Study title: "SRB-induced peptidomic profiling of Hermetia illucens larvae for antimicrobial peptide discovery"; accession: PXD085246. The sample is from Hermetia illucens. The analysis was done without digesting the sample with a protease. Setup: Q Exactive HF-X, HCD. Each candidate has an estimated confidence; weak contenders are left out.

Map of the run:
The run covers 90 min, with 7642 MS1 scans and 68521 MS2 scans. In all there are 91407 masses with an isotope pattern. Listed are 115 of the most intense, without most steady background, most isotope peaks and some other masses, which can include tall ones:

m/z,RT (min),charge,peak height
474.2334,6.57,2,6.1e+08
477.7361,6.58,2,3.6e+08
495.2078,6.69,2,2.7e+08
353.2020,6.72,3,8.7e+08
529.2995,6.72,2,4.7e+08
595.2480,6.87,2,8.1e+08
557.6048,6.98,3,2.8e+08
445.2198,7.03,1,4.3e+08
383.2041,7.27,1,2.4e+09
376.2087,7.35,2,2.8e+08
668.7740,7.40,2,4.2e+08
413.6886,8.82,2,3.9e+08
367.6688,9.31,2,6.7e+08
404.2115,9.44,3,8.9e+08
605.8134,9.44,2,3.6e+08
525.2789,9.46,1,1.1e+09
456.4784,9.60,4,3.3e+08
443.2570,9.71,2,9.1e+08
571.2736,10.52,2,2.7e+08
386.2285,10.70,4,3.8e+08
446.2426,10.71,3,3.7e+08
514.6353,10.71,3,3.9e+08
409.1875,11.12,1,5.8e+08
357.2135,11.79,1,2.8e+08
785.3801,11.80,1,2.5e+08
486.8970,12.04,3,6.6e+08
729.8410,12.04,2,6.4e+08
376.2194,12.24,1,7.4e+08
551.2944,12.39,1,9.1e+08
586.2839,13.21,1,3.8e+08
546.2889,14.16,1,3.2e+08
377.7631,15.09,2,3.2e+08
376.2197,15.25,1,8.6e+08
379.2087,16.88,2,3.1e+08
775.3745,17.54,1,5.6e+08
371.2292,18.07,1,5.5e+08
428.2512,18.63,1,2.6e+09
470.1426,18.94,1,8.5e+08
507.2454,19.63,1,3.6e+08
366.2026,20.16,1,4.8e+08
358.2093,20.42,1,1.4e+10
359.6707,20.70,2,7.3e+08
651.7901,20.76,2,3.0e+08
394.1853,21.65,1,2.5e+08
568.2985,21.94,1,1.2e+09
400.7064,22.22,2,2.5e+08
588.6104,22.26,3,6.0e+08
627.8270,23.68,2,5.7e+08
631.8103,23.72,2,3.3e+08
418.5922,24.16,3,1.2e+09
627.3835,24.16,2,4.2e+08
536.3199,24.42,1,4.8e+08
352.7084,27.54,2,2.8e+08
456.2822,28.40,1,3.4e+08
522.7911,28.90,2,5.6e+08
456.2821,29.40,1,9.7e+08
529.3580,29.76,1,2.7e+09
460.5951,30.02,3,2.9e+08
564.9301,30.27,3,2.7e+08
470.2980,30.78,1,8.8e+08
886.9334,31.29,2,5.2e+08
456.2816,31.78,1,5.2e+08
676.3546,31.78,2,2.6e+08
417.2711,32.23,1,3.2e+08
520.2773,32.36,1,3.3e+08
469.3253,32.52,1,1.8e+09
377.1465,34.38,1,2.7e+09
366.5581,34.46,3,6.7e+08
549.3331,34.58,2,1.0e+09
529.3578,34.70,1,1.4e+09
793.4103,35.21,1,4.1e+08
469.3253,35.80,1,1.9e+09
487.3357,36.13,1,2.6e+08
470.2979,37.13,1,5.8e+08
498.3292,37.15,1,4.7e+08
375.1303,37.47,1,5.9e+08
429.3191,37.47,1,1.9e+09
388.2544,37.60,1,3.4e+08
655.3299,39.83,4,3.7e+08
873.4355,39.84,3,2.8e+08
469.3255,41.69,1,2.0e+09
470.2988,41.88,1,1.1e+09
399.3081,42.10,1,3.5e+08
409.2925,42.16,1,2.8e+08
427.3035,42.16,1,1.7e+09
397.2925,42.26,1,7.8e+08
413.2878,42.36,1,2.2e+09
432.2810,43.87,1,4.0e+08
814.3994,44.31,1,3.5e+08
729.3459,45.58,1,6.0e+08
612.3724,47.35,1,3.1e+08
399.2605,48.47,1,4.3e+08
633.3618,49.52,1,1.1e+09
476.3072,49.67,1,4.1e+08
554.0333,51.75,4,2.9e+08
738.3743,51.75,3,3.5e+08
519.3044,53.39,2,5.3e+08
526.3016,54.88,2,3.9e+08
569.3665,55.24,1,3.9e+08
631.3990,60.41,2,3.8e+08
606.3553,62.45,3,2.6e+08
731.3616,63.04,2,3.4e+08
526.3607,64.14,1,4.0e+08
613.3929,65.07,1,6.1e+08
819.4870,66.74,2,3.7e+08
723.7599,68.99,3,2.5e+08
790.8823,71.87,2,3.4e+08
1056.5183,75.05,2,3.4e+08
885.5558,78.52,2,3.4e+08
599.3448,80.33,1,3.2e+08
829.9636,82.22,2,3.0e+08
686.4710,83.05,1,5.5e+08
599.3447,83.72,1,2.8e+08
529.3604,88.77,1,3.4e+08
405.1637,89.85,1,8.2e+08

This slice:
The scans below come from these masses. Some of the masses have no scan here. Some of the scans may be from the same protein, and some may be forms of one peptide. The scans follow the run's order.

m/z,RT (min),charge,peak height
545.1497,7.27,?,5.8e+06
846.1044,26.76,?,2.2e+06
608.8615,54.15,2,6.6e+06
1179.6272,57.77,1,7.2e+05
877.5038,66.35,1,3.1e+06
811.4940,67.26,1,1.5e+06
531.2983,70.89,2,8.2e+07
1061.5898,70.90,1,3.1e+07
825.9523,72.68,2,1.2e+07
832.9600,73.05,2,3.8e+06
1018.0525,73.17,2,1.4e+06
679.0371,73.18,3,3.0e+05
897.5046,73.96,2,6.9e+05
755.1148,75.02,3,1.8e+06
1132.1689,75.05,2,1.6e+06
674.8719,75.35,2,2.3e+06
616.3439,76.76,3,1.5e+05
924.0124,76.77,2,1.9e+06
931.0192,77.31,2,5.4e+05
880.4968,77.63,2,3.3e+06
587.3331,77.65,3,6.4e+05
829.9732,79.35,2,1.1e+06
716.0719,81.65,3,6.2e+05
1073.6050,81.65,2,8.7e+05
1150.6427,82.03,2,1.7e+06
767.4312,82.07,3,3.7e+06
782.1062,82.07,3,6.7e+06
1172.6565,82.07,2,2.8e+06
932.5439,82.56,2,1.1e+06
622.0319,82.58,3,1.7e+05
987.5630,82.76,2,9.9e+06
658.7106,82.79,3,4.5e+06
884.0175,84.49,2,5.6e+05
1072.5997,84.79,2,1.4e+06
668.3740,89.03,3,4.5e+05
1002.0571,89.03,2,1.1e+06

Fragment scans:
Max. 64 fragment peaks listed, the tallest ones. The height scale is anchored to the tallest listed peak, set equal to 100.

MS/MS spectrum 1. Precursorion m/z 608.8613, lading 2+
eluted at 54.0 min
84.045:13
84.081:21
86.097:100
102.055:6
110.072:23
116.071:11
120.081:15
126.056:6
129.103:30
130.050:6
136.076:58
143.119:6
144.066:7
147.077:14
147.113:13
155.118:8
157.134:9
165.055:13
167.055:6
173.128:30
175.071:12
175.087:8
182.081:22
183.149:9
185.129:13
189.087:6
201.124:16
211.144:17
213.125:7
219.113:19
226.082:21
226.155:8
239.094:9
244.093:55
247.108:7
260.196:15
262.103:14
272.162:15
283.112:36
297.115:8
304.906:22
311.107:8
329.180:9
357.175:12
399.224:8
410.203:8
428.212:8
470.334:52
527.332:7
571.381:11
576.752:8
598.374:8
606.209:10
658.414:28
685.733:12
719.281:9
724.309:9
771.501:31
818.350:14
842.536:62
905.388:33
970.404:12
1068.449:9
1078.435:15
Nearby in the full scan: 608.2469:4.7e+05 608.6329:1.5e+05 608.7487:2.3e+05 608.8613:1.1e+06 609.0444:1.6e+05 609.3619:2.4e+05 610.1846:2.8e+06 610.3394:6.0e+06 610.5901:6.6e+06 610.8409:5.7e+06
Hits: {"SSSIALSTPIIK": "high, 99%"}
Interpreted peaks: y1 at 147.113 | y2 at 260.196 | y4 at 470.334 | y5 at 571.381 | y6 at 658.414 | y7 at 771.501 | y8 at 842.536 | b2 at 175.071 | b3 at 262.103 | y1-H2O at 129.103 | b3-H2O at 244.093 | b4-H2O at 357.175 | b5-H2O at 428.212 | a2 at 147.077 | internal SIA at 272.162 | internal LSTP at 399.224 | K-NH3 immonium at 84.081 | L/I immonium at 86.097

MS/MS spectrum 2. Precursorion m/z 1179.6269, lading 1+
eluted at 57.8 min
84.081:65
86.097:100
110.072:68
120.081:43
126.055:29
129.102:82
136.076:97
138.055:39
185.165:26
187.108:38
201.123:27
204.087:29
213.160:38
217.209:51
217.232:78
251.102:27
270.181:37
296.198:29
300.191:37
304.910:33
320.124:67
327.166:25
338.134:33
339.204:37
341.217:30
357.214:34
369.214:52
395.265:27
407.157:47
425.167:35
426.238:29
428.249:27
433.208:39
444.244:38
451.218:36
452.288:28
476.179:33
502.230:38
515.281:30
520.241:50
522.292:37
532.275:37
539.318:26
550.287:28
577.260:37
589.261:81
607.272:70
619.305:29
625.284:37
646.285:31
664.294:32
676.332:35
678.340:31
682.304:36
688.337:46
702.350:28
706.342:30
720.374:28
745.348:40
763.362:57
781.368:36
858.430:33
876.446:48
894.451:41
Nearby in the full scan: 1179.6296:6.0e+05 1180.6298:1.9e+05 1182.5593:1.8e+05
Hits: {"LVSSYSSLGVAP": "medium, 70%", "LVSSYSSGLVAP": "very low, 20%"}
The peaks leave doubt about the order of one residue pair.
Interpreted peaks for the leading candidate: y2 at 187.108 | b2 at 213.160 | b3 at 300.191 | b5 at 550.287 | b9 at 894.451 | b6-H2O at 619.305 | b7-H2O at 706.342 | b9-H2O at 876.446 | a2 at 185.165 | a5 at 522.292 | L/I immonium at 86.097 | Y immonium at 136.076

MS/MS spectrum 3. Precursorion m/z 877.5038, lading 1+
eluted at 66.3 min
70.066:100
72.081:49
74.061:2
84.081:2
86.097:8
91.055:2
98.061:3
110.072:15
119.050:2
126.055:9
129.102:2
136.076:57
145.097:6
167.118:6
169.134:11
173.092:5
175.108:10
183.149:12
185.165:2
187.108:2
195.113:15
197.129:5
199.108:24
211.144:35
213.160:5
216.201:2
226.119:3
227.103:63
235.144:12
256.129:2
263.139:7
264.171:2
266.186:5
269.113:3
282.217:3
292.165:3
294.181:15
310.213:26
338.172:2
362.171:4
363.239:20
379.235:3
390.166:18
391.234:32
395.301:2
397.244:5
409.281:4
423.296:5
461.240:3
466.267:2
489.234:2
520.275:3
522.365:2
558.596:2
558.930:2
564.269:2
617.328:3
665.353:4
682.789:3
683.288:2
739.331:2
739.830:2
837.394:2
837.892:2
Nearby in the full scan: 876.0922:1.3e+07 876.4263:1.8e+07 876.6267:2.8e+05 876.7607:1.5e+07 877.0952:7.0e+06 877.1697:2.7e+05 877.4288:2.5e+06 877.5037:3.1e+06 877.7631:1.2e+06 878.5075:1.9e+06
Hits: {"VLPLVSSY": "fairly high, 85%"}
Interpreted peaks: y2 at 269.113 | y6 at 665.353 | b2 at 213.160 | b3 at 310.213 | b4 at 423.296 | b5 at 522.365 | a2 at 185.165 | a3 at 282.217 | a4 at 395.301 | internal PLVS at 397.244 | P immonium at 70.066 | V immonium at 72.081 | L/I immonium at 86.097 | Y immonium at 136.076

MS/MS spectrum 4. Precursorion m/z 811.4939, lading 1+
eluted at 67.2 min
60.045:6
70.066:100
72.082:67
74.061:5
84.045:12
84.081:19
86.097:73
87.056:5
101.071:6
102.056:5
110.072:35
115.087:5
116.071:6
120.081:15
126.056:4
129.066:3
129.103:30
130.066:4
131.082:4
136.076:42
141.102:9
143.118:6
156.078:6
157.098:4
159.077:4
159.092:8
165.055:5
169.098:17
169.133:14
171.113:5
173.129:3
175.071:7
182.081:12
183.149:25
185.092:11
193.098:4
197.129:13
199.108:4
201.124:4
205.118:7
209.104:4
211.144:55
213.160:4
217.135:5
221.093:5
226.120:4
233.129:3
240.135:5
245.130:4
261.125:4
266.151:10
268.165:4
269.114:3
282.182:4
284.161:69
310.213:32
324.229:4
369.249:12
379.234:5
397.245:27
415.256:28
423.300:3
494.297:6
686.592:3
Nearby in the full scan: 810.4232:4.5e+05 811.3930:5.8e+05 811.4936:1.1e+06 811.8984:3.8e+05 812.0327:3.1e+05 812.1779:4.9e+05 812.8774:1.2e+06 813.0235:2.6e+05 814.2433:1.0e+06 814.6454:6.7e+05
Hits: {"SPVLPLVS": "fairly high, 85%"}
Interpreted peaks: y2 at 205.118 | y4 at 415.256 | b2 at 185.092 | b3 at 284.161 | b4 at 397.245 | b5 at 494.297 | b4-H2O at 379.234 | a1 at 60.045 | a2 at 157.098 | a4 at 369.249 | internal PV-CO at 169.133 | internal LP-CO at 183.149 | internal PV at 197.129 | internal LP at 211.144 | internal VL at 213.160 | internal PVL at 310.213 | internal LPL at 324.229 | internal VLPL at 423.300 | P immonium at 70.066 | V immonium at 72.082 | L/I immonium at 86.097

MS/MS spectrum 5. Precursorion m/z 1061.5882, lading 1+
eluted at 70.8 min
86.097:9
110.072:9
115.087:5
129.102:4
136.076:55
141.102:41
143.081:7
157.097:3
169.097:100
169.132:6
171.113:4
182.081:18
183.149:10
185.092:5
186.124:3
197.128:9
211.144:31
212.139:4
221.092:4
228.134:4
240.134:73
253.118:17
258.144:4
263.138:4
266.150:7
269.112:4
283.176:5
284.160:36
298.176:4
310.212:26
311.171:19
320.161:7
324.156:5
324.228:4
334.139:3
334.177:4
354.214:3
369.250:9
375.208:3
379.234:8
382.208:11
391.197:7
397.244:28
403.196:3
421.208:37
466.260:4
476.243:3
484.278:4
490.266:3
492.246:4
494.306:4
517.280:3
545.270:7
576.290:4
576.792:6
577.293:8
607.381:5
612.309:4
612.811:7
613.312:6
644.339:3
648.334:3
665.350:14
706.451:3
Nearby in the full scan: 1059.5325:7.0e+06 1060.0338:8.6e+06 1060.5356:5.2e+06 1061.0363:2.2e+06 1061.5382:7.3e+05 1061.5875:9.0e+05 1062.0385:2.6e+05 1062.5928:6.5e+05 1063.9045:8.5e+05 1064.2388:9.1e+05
Relative to scan 3, this peptide measures about 184.08 Da heavier. The peaks in common include that scan's y2 and y6. Moved by the same mass: scan 3's b2 to 397.244 (b4 here), b4 to 607.381 (b6 here), b5 to 706.451 (b7 here).
Hits: {"SPVLPLVSSY": "high, 99%"}
Interpreted peaks: y1 at 182.081 | y2 at 269.112 | y6 at 665.350 | b2 at 185.092 | b3 at 284.160 | b4 at 397.244 | b6 at 607.381 | b7 at 706.451 | a2 at 157.097 | a4 at 369.250 | internal PVL at 310.212 | internal LPL at 324.228 | internal PLVSS at 484.278 | L/I immonium at 86.097 | Y immonium at 136.076

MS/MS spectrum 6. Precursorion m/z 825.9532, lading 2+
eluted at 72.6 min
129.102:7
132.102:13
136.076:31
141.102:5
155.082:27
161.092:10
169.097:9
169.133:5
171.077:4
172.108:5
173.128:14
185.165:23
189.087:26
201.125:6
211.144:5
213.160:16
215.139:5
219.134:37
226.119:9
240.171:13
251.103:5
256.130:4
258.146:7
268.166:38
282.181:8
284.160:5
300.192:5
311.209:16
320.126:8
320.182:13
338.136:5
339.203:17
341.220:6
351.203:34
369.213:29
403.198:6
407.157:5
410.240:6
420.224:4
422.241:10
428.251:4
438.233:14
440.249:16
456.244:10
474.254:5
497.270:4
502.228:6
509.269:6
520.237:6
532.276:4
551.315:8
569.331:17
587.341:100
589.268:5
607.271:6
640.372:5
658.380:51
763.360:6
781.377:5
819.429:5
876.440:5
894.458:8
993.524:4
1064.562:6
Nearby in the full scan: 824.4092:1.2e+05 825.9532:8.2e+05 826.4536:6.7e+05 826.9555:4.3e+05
Hits: {"LVSSYSSLGVAPGLTSI": "high, 98%"}
Interpreted peaks: y1 at 132.102 | y2 at 219.134 | y3 at 320.182 | y6 at 587.341 | y7 at 658.380 | b2 at 213.160 | b3 at 300.192 | b9 at 894.458 | b10 at 993.524 | b11 at 1064.562 | y2-H2O at 201.125 | y6-H2O at 569.331 | y7-H2O at 640.372 | b3-H2O at 282.181 | b4-H2O at 369.213 | b5-H2O at 532.276 | b8-H2O at 819.429 | b9-H2O at 876.440 | a2 at 185.165 | internal AP-CO at 141.102 | internal PG at 155.082 | internal TS-CO at 161.092 | internal AP at 169.097 | internal TS-H2O at 171.077 | internal TS at 189.087 | internal LT at 215.139 | internal APG at 226.119 | internal SY at 251.103 | internal SLG at 258.146 | internal VAP at 268.166 | internal SSY-H2O at 320.126 | internal SSY at 338.136 | internal APGL at 339.203 | internal LGVA at 341.220 | internal PGLTS at 456.244 | Y immonium at 136.076

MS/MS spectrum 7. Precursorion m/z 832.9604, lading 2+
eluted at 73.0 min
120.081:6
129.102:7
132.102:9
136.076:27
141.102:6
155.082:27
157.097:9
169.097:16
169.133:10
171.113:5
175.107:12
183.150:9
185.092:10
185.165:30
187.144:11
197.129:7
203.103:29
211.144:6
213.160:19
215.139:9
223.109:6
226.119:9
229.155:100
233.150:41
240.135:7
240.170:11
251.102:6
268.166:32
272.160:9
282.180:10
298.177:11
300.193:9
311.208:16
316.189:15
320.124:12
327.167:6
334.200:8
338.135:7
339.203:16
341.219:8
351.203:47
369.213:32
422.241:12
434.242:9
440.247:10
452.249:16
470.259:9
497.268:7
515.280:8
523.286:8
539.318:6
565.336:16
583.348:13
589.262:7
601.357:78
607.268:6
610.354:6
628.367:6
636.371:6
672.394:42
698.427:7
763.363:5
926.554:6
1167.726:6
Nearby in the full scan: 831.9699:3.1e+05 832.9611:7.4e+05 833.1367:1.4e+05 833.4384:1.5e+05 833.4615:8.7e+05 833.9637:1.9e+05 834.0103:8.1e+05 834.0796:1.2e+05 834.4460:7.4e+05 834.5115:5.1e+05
Hits: {"LVSSYSSLGVAPGLTTI": "fairly high, 90%"}
Interpreted peaks: y1 at 132.102 | y2 at 233.150 | y3 at 334.200 | y6 at 601.357 | y7 at 672.394 | b2 at 213.160 | b3 at 300.193 | y2-H2O at 215.139 | y3-H2O at 316.189 | y6-H2O at 583.348 | b3-H2O at 282.180 | b4-H2O at 369.213 | a2 at 185.165 | internal APG at 226.119 | internal VAP at 268.166 | internal GLT at 272.160 | internal SSY-H2O at 320.124 | internal SSY at 338.135 | internal APGL at 339.203 | internal LGVA at 341.219 | internal PGLTT at 470.259 | Y immonium at 136.076

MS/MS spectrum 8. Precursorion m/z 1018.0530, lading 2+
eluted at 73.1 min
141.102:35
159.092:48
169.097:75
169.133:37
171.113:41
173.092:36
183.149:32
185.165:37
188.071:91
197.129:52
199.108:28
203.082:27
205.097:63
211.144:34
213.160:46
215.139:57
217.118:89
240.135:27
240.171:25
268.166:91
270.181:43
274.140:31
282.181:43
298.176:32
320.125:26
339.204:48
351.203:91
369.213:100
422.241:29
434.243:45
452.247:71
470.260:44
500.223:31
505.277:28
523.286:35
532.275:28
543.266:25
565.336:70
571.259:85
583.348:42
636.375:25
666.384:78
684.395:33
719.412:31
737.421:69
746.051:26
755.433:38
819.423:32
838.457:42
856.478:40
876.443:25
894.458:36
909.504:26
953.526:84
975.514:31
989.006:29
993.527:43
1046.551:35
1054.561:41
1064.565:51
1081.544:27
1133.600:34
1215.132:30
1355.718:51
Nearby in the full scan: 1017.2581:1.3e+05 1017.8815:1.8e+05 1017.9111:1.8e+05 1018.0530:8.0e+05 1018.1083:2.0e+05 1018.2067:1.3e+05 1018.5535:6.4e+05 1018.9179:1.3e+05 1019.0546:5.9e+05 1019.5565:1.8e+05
Hits: {"LVSSYSSLGVAPGLTTITATP": "fairly high, 90%"}
Interpreted peaks: y2 at 217.118 | b2 at 213.160 | b9 at 894.458 | b10 at 993.527 | b11 at 1064.565 | y2-H2O at 199.108 | y9-H2O at 856.478 | y10-H2O at 953.526 | b3-H2O at 282.181 | b4-H2O at 369.213 | b5-H2O at 532.275 | b8-H2O at 819.423 | b9-H2O at 876.443 | b10-H2O at 975.514 | b11-H2O at 1046.551 | a2 at 185.165 | internal VAP at 268.166 | internal LGV at 270.181 | internal VSS at 274.140 | internal APGL at 339.204 | internal PGLTT at 470.260 | internal PGLTTI at 583.348

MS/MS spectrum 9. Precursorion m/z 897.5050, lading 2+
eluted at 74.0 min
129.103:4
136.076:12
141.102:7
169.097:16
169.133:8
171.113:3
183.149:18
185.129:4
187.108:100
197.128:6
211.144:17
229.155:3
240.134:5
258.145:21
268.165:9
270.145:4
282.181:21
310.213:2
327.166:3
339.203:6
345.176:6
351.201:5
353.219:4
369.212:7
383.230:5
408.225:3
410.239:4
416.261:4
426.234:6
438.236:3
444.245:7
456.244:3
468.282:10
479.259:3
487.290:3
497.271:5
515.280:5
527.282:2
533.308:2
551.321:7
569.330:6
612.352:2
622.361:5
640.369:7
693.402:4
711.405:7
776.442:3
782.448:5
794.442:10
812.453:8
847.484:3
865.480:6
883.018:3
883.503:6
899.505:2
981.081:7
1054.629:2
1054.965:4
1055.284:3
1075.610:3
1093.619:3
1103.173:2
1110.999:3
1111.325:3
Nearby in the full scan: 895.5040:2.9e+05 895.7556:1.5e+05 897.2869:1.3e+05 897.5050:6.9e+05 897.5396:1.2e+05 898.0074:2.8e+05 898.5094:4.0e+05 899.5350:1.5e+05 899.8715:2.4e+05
Hits: {"SSLGVAPGLTSIAATPIAPA": "high, 99%"}
Interpreted peaks: y2 at 187.108 | y3 at 258.145 | y5 at 468.282 | y6 at 569.330 | y7 at 640.369 | y8 at 711.405 | b4 at 345.176 | b5 at 444.245 | b6 at 515.280 | b9 at 782.448 | y2-H2O at 169.097 | y3-H2O at 240.134 | y4-H2O at 353.219 | y6-H2O at 551.321 | y7-H2O at 622.361 | b3-H2O at 270.145 | b4-H2O at 327.166 | b5-H2O at 426.234 | b6-H2O at 497.271 | b10-H2O at 865.480 | a6 at 487.290 | internal LG at 171.113 | internal PI-CO at 183.149 | internal IA at 185.129 | internal PI at 211.144 | internal VAP at 268.165 | internal PIA at 282.181 | internal APGL at 339.203 | internal PGLT at 369.212 | internal ATPI at 383.230 | internal PGLTS at 456.244

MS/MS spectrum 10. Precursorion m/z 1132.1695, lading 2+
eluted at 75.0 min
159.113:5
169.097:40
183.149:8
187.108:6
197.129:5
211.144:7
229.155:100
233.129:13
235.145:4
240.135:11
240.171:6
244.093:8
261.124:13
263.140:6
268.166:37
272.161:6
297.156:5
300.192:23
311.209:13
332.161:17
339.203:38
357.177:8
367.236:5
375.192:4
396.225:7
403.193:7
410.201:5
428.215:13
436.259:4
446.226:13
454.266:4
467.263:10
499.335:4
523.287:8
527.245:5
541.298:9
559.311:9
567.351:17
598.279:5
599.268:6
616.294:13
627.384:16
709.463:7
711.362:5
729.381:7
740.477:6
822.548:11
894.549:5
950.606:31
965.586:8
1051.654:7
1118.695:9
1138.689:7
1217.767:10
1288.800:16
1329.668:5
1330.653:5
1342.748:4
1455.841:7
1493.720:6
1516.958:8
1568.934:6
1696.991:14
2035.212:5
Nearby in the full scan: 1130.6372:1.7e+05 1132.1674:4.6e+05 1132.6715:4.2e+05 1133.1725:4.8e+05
Hits: {"SSSIALSTPIIKSGIIGAPAVAPL": "fairly high, 90%"}
Interpreted peaks: y2 at 229.155 | y3 at 300.192 | y6 at 567.351 | y16 at 1516.958 | b4 at 375.192 | b5 at 446.226 | b6 at 559.311 | b14 at 1342.748 | b15 at 1455.841 | b16 at 1568.934 | b18 at 1696.991 | y2-H2O at 211.144 | y14-H2O at 1288.800 | b3-H2O at 244.093 | b4-H2O at 357.177 | b5-H2O at 428.215 | b6-H2O at 541.298 | b8-H2O at 729.381 | internal APA at 240.135 | internal PAV at 268.166 | internal SIA at 272.161 | internal GAPA at 297.156 | internal IGAP at 339.203 | internal PAVAP at 436.259

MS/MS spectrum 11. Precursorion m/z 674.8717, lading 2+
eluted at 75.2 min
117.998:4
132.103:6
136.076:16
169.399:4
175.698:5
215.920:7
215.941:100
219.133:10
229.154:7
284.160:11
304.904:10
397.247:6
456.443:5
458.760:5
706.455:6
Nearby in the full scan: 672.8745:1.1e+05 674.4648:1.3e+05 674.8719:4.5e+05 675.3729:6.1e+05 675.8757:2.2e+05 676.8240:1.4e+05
Compared with scan 5, this peptide measures about 287.15 Da heavier. Recurring here: that scan's b3, b4 and b7.
Hits: {"SPVLPLVSSYSSL": "fairly high, 90%"}
Interpreted peaks: y1 at 132.103 | y2 at 219.133 | b3 at 284.160 | b4 at 397.247 | b7 at 706.455 | Y immonium at 136.076

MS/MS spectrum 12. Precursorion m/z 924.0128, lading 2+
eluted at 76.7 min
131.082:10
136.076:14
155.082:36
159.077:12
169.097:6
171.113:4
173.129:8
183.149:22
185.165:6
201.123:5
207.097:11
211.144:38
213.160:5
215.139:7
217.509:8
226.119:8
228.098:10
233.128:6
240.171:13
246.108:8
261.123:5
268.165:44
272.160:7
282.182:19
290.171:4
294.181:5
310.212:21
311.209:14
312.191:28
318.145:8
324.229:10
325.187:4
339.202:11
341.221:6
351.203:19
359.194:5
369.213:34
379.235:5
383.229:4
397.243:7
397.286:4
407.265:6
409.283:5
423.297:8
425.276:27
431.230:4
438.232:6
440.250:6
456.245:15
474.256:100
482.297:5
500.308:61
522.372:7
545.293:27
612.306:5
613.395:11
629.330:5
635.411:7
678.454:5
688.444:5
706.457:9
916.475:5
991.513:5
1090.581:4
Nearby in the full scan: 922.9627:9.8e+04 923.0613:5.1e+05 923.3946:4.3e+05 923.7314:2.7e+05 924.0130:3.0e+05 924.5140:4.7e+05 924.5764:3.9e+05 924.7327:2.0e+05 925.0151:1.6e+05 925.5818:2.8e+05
Compared with scan 3, this peptide measures about 969.51 Da heavier. Recurring here: scan 3's b2, b3 and b4.
Hits: {"VLPLVSSYSSLGVAPGLTS": "fairly high, 90%"}
Interpreted peaks: y2 at 207.097 | y5 at 474.256 | y6 at 545.293 | b2 at 213.160 | b3 at 310.212 | b4 at 423.297 | y4-H2O at 359.194 | y5-H2O at 456.245 | a2 at 185.165 | internal APG at 226.119 | internal VAP at 268.165 | internal GLT at 272.160 | internal LPL at 324.229 | internal GVAP at 325.187 | internal APGL at 339.202 | internal LGVA at 341.221 | internal PGLT at 369.213 | internal PLVS at 397.243 | Y immonium at 136.076

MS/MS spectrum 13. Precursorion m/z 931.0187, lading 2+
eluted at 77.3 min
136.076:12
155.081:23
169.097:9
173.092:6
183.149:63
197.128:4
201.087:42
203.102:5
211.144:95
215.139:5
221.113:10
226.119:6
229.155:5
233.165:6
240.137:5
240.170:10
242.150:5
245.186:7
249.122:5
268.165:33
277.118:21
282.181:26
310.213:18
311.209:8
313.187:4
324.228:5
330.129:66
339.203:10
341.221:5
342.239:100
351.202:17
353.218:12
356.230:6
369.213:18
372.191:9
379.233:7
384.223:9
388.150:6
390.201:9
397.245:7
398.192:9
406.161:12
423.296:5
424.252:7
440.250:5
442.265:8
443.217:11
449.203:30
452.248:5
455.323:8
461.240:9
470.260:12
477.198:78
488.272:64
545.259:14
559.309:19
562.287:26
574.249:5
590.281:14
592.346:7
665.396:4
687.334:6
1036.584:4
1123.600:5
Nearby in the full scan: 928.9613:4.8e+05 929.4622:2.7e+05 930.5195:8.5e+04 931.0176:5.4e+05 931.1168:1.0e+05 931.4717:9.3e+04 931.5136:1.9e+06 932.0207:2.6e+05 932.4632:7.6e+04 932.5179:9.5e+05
Hits: {"VLPLVSSYSSLGVAPGLTT": "fairly high, 90%"}
Interpreted peaks: y2 at 221.113 | y5 at 488.272 | y6 at 559.309 | b3 at 310.213 | b4 at 423.296 | y2-H2O at 203.102 | y5-H2O at 470.260 | Y immonium at 136.076

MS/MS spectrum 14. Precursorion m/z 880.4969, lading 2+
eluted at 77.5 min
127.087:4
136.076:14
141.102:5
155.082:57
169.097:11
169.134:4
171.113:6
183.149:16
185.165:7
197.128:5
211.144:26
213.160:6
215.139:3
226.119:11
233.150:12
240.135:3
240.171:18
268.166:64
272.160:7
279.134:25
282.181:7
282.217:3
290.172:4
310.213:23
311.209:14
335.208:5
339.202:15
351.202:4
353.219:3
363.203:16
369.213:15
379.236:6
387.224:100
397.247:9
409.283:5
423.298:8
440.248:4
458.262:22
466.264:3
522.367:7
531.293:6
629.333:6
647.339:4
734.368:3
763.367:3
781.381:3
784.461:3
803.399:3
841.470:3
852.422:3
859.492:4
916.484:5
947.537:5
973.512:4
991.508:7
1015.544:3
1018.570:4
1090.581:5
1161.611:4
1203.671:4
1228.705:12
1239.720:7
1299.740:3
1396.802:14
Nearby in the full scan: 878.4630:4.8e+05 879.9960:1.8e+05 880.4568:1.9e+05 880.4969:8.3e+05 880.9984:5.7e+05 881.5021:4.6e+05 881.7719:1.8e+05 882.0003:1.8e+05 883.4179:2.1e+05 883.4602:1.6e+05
Against scan 12, the neutral mass is about 87.03 Da lighter. Recurring here: that scan's b2, b3 and b4. Shifted by that mass: that scan's y5 to 387.224 (y4 here), y6 to 458.262 (y5 here).
Hits: {"VLPLVSSYSSLGVAPGLT": "high, 98%"}
Interpreted peaks: y2 at 233.150 | y3 at 290.172 | y4 at 387.224 | y5 at 458.262 | b2 at 213.160 | b3 at 310.213 | b4 at 423.298 | b5 at 522.367 | b8 at 859.492 | b12 at 1203.671 | y2-H2O at 215.139 | y3-H2O at 272.160 | y4-H2O at 369.213 | y5-H2O at 440.248 | b10-H2O at 1015.544 | a2 at 185.165 | a3 at 282.217 | internal APG at 226.119 | internal VAP at 268.166 | internal APGL at 339.202 | internal PLVS at 397.247 | internal PLVSSY at 647.339 | Y immonium at 136.076

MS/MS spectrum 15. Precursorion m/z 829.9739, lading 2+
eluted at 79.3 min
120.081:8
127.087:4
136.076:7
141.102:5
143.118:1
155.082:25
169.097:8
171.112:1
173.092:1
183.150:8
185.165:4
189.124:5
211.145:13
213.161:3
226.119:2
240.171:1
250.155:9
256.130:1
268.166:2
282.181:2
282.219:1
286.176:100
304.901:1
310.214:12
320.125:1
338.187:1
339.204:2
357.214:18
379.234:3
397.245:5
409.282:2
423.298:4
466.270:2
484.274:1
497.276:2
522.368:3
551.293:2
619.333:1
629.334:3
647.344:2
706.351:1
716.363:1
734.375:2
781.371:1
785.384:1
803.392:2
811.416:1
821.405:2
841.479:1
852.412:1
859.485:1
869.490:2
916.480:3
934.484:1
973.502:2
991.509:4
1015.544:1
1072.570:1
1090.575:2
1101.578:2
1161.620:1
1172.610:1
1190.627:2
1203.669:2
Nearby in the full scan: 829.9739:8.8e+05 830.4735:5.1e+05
Against scan 14, the neutral mass is about 101.05 Da lighter. The peaks in common include scan 14's b2, b3, b4, b5, b8 and b12. Moved by the same mass: that scan's y3 to 189.124 (y2 here), y4 to 286.176 (y3 here), y5 to 357.214 (y4 here).
Hits: {"VLPLVSSYSSLGVAPGL": "high, 98%"}
Interpreted peaks: y2 at 189.124 | y3 at 286.176 | y4 at 357.214 | b2 at 213.161 | b3 at 310.214 | b4 at 423.298 | b5 at 522.368 | b8 at 859.485 | b12 at 1203.669 | y2-H2O at 171.112 | y3-H2O at 268.166 | y4-H2O at 339.204 | b8-H2O at 841.479 | b10-H2O at 1015.544 | a2 at 185.165 | a3 at 282.219 | internal PG-CO at 127.087 | internal AP-CO at 141.102 | internal PG at 155.082 | internal AP at 169.097 | internal LP-CO at 183.150 | internal LP at 211.145 | internal APG at 226.119 | internal PLVS at 397.245 | internal PLVSS at 484.274 | internal PLVSSY at 647.344 | Y immonium at 136.076

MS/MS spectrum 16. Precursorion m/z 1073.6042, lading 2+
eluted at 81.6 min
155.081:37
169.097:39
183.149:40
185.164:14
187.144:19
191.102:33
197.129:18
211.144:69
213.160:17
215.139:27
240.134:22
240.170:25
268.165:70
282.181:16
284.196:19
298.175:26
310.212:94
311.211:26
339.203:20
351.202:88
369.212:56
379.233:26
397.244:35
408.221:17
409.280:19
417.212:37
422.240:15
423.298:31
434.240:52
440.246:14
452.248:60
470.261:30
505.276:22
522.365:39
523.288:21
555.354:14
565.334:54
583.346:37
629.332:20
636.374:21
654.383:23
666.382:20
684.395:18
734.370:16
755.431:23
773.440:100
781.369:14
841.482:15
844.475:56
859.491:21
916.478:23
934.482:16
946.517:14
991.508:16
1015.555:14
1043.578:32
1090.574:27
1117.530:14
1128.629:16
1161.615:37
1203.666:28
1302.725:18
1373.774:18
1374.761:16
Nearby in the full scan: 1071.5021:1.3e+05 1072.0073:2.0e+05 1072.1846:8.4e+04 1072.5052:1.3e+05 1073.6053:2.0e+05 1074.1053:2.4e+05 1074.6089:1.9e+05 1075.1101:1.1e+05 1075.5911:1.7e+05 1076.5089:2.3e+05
Against scan 13, the neutral mass is about 285.17 Da heavier. Recurring here: scan 13's b3 and b4. Moved by the same mass: that scan's y5 to 773.440 (y8 here), y6 to 844.475 (y9 here).
Hits: {"VLPLVSSYSSLGVAPGLTTITA": "fairly high, 90%"}
Interpreted peaks: y2 at 191.102 | y8 at 773.440 | y9 at 844.475 | b2 at 213.160 | b3 at 310.212 | b4 at 423.298 | b5 at 522.365 | b8 at 859.491 | b9 at 946.517 | b12 at 1203.666 | b13 at 1302.725 | b14 at 1373.774 | y8-H2O at 755.431 | b8-H2O at 841.482 | b11-H2O at 1128.629 | a2 at 185.164 | internal VAP at 268.165 | internal APGL at 339.203 | internal PGLT at 369.212 | internal PLVS at 397.244 | internal PGLTT at 470.261 | internal PGLTTI at 583.346

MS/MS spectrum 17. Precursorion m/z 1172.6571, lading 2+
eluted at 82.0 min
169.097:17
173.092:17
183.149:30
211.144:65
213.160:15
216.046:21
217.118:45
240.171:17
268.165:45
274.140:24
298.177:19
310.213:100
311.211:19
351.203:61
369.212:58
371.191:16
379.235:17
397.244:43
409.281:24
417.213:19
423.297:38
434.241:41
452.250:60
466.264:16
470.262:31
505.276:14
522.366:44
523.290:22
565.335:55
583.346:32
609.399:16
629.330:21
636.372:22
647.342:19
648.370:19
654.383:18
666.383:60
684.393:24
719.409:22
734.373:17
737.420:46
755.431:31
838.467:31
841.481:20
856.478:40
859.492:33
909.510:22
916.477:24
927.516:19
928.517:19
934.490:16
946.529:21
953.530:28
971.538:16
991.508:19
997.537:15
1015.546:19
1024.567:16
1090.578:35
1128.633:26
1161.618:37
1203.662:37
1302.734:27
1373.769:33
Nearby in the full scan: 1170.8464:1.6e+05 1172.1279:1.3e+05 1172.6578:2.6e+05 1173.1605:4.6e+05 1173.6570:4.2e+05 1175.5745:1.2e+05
Relative to scan 16, this peptide measures about 198.11 Da heavier. Recurring here: scan 16's b3, b4, b5, b8, b9, b12, b13 and b14. Shifted by that mass: scan 16's y8 to 971.538 (y10 here).
Hits: {"VLPLVSSYSSLGVAPGLTTITATP": "fairly high, 90%"}
Interpreted peaks: y2 at 217.118 | y10 at 971.538 | b2 at 213.160 | b3 at 310.213 | b4 at 423.297 | b5 at 522.366 | b6 at 609.399 | b8 at 859.492 | b9 at 946.529 | b12 at 1203.662 | b13 at 1302.734 | b14 at 1373.769 | y4-H2O at 371.191 | y9-H2O at 856.478 | y10-H2O at 953.530 | y11-H2O at 1024.567 | b8-H2O at 841.481 | b9-H2O at 928.517 | b10-H2O at 1015.546 | b11-H2O at 1128.633 | internal VAP at 268.165 | internal VSS at 274.140 | internal PGLT at 369.212 | internal PLVS at 397.244 | internal PGLTT at 470.262 | internal PGLTTI at 583.346 | internal PLVSSY at 647.342

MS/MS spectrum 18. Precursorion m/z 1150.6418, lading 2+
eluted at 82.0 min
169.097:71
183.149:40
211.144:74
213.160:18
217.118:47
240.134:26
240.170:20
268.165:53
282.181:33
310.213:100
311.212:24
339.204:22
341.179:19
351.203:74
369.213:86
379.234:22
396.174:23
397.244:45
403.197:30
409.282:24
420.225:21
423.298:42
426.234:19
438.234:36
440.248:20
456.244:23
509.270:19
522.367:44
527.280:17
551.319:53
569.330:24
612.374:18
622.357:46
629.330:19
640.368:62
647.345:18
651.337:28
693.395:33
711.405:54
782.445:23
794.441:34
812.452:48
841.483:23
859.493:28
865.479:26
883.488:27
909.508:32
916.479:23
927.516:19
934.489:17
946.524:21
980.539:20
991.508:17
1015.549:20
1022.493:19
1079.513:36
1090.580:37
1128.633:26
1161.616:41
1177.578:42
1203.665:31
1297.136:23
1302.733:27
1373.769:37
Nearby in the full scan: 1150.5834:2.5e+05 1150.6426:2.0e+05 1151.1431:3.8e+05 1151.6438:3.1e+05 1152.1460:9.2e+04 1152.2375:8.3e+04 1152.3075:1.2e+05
Compared with scan 12, the neutral mass is about 453.26 Da heavier. Recurring here: that scan's b2, b3 and b4. Moved by the same mass: scan 12's y5 to 927.516 (y10 here).
Hits: {"VLPLVSSYSSLGVAPGLTSIAATP": "fairly high, 90%"}
Interpreted peaks: y2 at 217.118 | y10 at 927.516 | b2 at 213.160 | b3 at 310.213 | b4 at 423.298 | b5 at 522.367 | b8 at 859.493 | b9 at 946.524 | b12 at 1203.665 | b13 at 1302.733 | b14 at 1373.769 | y4-H2O at 341.179 | y9-H2O at 812.452 | y10-H2O at 909.508 | y11-H2O at 980.539 | b8-H2O at 841.483 | b10-H2O at 1015.549 | b11-H2O at 1128.633 | internal VAP at 268.165 | internal APGL at 339.204 | internal PGLT at 369.213 | internal PLVS at 397.244 | internal PGLTS at 456.244 | internal PGLTSI at 569.330 | internal PLVSSY at 647.345

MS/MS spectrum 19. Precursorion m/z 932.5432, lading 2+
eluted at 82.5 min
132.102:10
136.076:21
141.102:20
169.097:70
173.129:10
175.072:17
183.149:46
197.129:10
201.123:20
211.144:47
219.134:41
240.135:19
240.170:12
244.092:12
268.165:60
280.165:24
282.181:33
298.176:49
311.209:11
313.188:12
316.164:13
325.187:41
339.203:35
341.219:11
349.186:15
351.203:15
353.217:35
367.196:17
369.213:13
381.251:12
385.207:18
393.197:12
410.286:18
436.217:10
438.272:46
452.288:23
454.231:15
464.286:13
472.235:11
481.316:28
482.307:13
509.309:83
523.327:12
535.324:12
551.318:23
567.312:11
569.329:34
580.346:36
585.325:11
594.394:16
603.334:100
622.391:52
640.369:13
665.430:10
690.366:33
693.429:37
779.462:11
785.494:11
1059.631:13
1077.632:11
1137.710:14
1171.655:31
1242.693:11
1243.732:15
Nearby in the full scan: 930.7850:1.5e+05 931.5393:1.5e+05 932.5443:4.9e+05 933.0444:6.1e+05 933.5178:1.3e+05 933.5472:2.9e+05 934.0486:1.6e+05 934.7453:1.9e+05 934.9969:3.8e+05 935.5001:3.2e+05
Hits: {"IAPAVGIAPLGTLSPLSSSI": "high, 98%"}
Interpreted peaks: y1 at 132.102 | y2 at 219.134 | y4 at 393.197 | y6 at 603.334 | y7 at 690.366 | y12 at 1171.655 | y13 at 1242.693 | b3 at 282.181 | b4 at 353.217 | b5 at 452.288 | b6 at 509.309 | b7 at 622.391 | b8 at 693.429 | y2-H2O at 201.123 | y6-H2O at 585.325 | b14-H2O at 1243.732 | a6 at 481.316 | a7 at 594.394 | a8 at 665.430 | internal APA at 240.135 | internal PAV at 268.165 | internal LSP-H2O at 280.165 | internal LSP at 298.176 | internal PAVG at 325.187 | internal APAV at 339.203 | internal AVGI at 341.219 | internal PLGT at 369.213 | internal SPLS at 385.207 | internal PAVGI at 438.272 | internal PLGTLS at 569.329

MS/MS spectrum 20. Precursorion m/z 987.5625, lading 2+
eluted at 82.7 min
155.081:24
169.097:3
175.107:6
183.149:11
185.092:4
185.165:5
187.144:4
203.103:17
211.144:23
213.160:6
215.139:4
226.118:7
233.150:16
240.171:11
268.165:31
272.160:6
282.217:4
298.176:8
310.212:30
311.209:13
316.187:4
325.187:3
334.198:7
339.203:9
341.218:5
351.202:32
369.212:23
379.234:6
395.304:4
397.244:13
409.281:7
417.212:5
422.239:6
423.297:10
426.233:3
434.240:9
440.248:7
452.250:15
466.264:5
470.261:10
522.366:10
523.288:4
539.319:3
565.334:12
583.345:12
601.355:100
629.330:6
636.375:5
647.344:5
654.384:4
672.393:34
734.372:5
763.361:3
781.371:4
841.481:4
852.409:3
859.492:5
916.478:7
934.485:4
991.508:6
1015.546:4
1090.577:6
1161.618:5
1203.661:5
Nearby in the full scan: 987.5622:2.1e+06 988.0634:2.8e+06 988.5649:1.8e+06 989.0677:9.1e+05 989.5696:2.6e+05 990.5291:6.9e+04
Relative to scan 13, the neutral mass is about 113.09 Da heavier. The peaks in common include that scan's b3 and b4. Moved by the same mass: scan 13's y2 to 334.198 (y3 here), y5 to 601.355 (y6 here), y6 to 672.393 (y7 here).
Hits: {"VLPLVSSYSSLGVAPGLTTI": "high, 98%"}
Interpreted peaks: y2 at 233.150 | y3 at 334.198 | y6 at 601.355 | y7 at 672.393 | b2 at 213.160 | b3 at 310.212 | b4 at 423.297 | b5 at 522.366 | b8 at 859.492 | b12 at 1203.661 | y2-H2O at 215.139 | y3-H2O at 316.187 | y6-H2O at 583.345 | y7-H2O at 654.384 | b8-H2O at 841.481 | b10-H2O at 1015.546 | a2 at 185.165 | a3 at 282.217 | a4 at 395.304 | internal APG at 226.118 | internal VAP at 268.165 | internal GLT at 272.160 | internal GVAP at 325.187 | internal APGL at 339.203 | internal LGVA at 341.218 | internal PGLT at 369.212 | internal PLVS at 397.244 | internal PGLTT at 470.261 | internal PLVSSY at 647.344

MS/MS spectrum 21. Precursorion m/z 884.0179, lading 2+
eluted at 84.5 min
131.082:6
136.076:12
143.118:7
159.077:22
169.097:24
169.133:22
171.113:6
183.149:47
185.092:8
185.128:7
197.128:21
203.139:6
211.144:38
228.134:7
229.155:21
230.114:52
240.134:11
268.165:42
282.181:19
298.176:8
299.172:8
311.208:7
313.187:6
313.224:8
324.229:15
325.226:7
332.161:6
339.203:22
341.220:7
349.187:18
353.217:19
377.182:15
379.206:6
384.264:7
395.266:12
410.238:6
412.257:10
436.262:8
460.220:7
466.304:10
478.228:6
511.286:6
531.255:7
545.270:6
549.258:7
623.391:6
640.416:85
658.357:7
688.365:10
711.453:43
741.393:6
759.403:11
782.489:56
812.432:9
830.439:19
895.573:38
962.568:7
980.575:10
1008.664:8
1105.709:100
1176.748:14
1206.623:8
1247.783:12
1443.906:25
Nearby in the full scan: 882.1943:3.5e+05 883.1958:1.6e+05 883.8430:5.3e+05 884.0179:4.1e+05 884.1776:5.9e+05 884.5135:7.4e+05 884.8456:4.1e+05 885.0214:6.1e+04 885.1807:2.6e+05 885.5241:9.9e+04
Hits: {"AVGIAPLGTLSPLSSSIAL": "fairly high, 90%"}
Interpreted peaks: y2 at 203.139 | b2 at 171.113 | b3 at 228.134 | b4 at 341.220 | b5 at 412.257 | b11 at 980.575 | y2-H2O at 185.128 | b11-H2O at 962.568 | a2 at 143.118 | a4 at 313.224 | a5 at 384.264

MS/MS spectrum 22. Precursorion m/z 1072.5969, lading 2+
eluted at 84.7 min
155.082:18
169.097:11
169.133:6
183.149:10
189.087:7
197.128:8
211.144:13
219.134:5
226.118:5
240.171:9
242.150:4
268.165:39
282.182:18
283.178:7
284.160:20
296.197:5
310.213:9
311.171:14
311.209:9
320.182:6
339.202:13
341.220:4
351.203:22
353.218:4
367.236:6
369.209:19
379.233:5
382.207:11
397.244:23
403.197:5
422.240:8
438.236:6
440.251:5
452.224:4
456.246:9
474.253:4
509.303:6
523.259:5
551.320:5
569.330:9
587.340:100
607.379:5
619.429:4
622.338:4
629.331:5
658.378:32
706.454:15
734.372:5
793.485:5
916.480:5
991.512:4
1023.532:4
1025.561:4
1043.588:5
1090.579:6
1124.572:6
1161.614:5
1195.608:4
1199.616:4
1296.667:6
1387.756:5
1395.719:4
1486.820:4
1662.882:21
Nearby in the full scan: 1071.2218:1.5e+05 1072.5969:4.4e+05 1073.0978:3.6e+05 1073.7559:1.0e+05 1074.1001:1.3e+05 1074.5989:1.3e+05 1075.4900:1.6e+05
Compared with scan 6, the neutral mass is about 493.29 Da heavier. The peaks in common include scan 6's y2, y3, y6 and y7. Moved by the same mass: that scan's b2 to 706.454 (b7 here), b3 to 793.485 (b8 here), b9 to 1387.756 (b14 here), b10 to 1486.820 (b15 here).
Hits: {"SPVLPLVSSYSSLGVAPGLTSI": "high, 99%"}
Interpreted peaks: y2 at 219.134 | y3 at 320.182 | y6 at 587.340 | y7 at 658.378 | b3 at 284.160 | b4 at 397.244 | b6 at 607.379 | b7 at 706.454 | b8 at 793.485 | b10 at 1043.588 | b14 at 1387.756 | b15 at 1486.820 | y6-H2O at 569.330 | b4-H2O at 379.233 | b10-H2O at 1025.561 | b12-H2O at 1199.616 | internal APG at 226.118 | internal VAP at 268.165 | internal PVL at 310.213 | internal APGL at 339.202 | internal LGVA at 341.220 | internal PGLTS at 456.246

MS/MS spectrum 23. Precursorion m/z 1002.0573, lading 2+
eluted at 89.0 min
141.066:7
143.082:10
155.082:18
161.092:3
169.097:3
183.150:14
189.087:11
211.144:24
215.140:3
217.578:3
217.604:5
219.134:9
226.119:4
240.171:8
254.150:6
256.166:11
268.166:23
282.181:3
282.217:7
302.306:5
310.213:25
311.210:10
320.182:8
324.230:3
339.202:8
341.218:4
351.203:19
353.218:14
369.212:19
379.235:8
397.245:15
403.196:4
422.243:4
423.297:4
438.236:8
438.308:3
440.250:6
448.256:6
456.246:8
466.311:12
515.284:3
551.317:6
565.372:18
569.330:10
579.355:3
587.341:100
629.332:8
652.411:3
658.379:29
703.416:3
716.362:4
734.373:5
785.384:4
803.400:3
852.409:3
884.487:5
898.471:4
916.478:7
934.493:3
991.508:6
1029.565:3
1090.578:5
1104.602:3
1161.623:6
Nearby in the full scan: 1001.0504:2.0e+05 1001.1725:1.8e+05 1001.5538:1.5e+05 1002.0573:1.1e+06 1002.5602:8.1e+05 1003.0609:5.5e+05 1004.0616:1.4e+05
Hits: {"LPLVSSYSSLGVAPGLTSIAA": "fairly high, 90%"}
Interpreted peaks: y2 at 161.092 | b2 at 211.144 | b3 at 324.230 | b4 at 423.297 | b9 at 934.493 | b11 at 1104.602 | y2-H2O at 143.082 | y3-H2O at 256.166 | b6-H2O at 579.355 | b9-H2O at 916.478 | b10-H2O at 1029.565 | a2 at 183.150

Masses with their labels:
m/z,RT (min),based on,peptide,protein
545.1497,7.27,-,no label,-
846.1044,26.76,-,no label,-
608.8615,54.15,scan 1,SSSIALSTPIIK,a variant or close relative of Uncharacterized protein (A0A7R8UHR6)
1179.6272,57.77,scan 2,LVSSYSSLGVAP (uncertain),"Uncharacterized protein (A0A7R8UHR6), if the peptide is right"
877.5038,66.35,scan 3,VLPLVSSY,Uncharacterized protein (A0A7R8UHR6)
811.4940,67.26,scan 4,SPVLPLVS,Uncharacterized protein (A0A7R8UHR6)
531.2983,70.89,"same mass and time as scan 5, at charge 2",SPVLPLVSSY,Uncharacterized protein (A0A7R8UHR6)
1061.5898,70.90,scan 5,SPVLPLVSSY,Uncharacterized protein (A0A7R8UHR6)
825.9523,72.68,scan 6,LVSSYSSLGVAPGLTSI,Uncharacterized protein (A0A7R8UHR6)
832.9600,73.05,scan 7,LVSSYSSLGVAPGLTTI,a variant or close relative of Uncharacterized protein (A0A7R8UHR6)
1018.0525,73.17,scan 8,LVSSYSSLGVAPGLTTITATP,a variant or close relative of Uncharacterized protein (A0A7R8UHR6)
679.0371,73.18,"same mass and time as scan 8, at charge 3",LVSSYSSLGVAPGLTTITATP,a variant or close relative of Uncharacterized protein (A0A7R8UHR6)
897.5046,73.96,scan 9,SSLGVAPGLTSIAATPIAPA,Uncharacterized protein (A0A7R8UHR6)
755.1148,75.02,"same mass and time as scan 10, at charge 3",SSSIALSTPIIKSGIIGAPAVAPL,a variant or close relative of Uncharacterized protein (A0A7R8UHR6)
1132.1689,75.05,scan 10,SSSIALSTPIIKSGIIGAPAVAPL,a variant or close relative of Uncharacterized protein (A0A7R8UHR6)
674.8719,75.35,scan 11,SPVLPLVSSYSSL,Uncharacterized protein (A0A7R8UHR6)
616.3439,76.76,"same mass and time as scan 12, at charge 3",VLPLVSSYSSLGVAPGLTS,Uncharacterized protein (A0A7R8UHR6)
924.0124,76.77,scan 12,VLPLVSSYSSLGVAPGLTS,Uncharacterized protein (A0A7R8UHR6)
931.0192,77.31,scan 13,VLPLVSSYSSLGVAPGLTT,a variant or close relative of Uncharacterized protein (A0A7R8UHR6)
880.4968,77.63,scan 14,VLPLVSSYSSLGVAPGLT,Uncharacterized protein (A0A7R8UHR6)
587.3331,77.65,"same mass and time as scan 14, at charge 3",VLPLVSSYSSLGVAPGLT,Uncharacterized protein (A0A7R8UHR6)
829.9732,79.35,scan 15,VLPLVSSYSSLGVAPGL,Uncharacterized protein (A0A7R8UHR6)
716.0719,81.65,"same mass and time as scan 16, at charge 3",VLPLVSSYSSLGVAPGLTTITA,a variant or close relative of Uncharacterized protein (A0A7R8UHR6)
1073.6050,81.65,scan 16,VLPLVSSYSSLGVAPGLTTITA,a variant or close relative of Uncharacterized protein (A0A7R8UHR6)
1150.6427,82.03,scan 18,VLPLVSSYSSLGVAPGLTSIAATP,Uncharacterized protein (A0A7R8UHR6)
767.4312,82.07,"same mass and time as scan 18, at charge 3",VLPLVSSYSSLGVAPGLTSIAATP,Uncharacterized protein (A0A7R8UHR6)
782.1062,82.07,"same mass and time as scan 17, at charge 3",VLPLVSSYSSLGVAPGLTTITATP,a variant or close relative of Uncharacterized protein (A0A7R8UHR6)
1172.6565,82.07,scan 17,VLPLVSSYSSLGVAPGLTTITATP,a variant or close relative of Uncharacterized protein (A0A7R8UHR6)
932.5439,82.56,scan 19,IAPAVGIAPLGTLSPLSSSI,a variant or close relative of Uncharacterized protein (A0A7R8UHR6)
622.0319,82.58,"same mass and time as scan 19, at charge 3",IAPAVGIAPLGTLSPLSSSI,a variant or close relative of Uncharacterized protein (A0A7R8UHR6)
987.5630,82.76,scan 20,VLPLVSSYSSLGVAPGLTTI,a variant or close relative of Uncharacterized protein (A0A7R8UHR6)
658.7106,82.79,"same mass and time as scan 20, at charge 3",VLPLVSSYSSLGVAPGLTTI,a variant or close relative of Uncharacterized protein (A0A7R8UHR6)
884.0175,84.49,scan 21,AVGIAPLGTLSPLSSSIAL,a variant or close relative of Uncharacterized protein (A0A7R8UHR6)
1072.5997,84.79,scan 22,SPVLPLVSSYSSLGVAPGLTSI,Uncharacterized protein (A0A7R8UHR6)
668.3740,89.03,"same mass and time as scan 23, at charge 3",LPLVSSYSSLGVAPGLTSIAA,Uncharacterized protein (A0A7R8UHR6)
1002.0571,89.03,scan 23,LPLVSSYSSLGVAPGLTSIAA,Uncharacterized protein (A0A7R8UHR6)

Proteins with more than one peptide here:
- Scans 1, 3, 4, 5, 6, 7, 8, 9, 10, 11, 12, 13, 14, 15, 16, 17, 18, 19, 20, 21, 22 and 23: 22 peptides of Uncharacterized protein (HERILL_LOCUS3990, A0A7R8UHR6) or of its close relatives. Scan 2 may belong here too.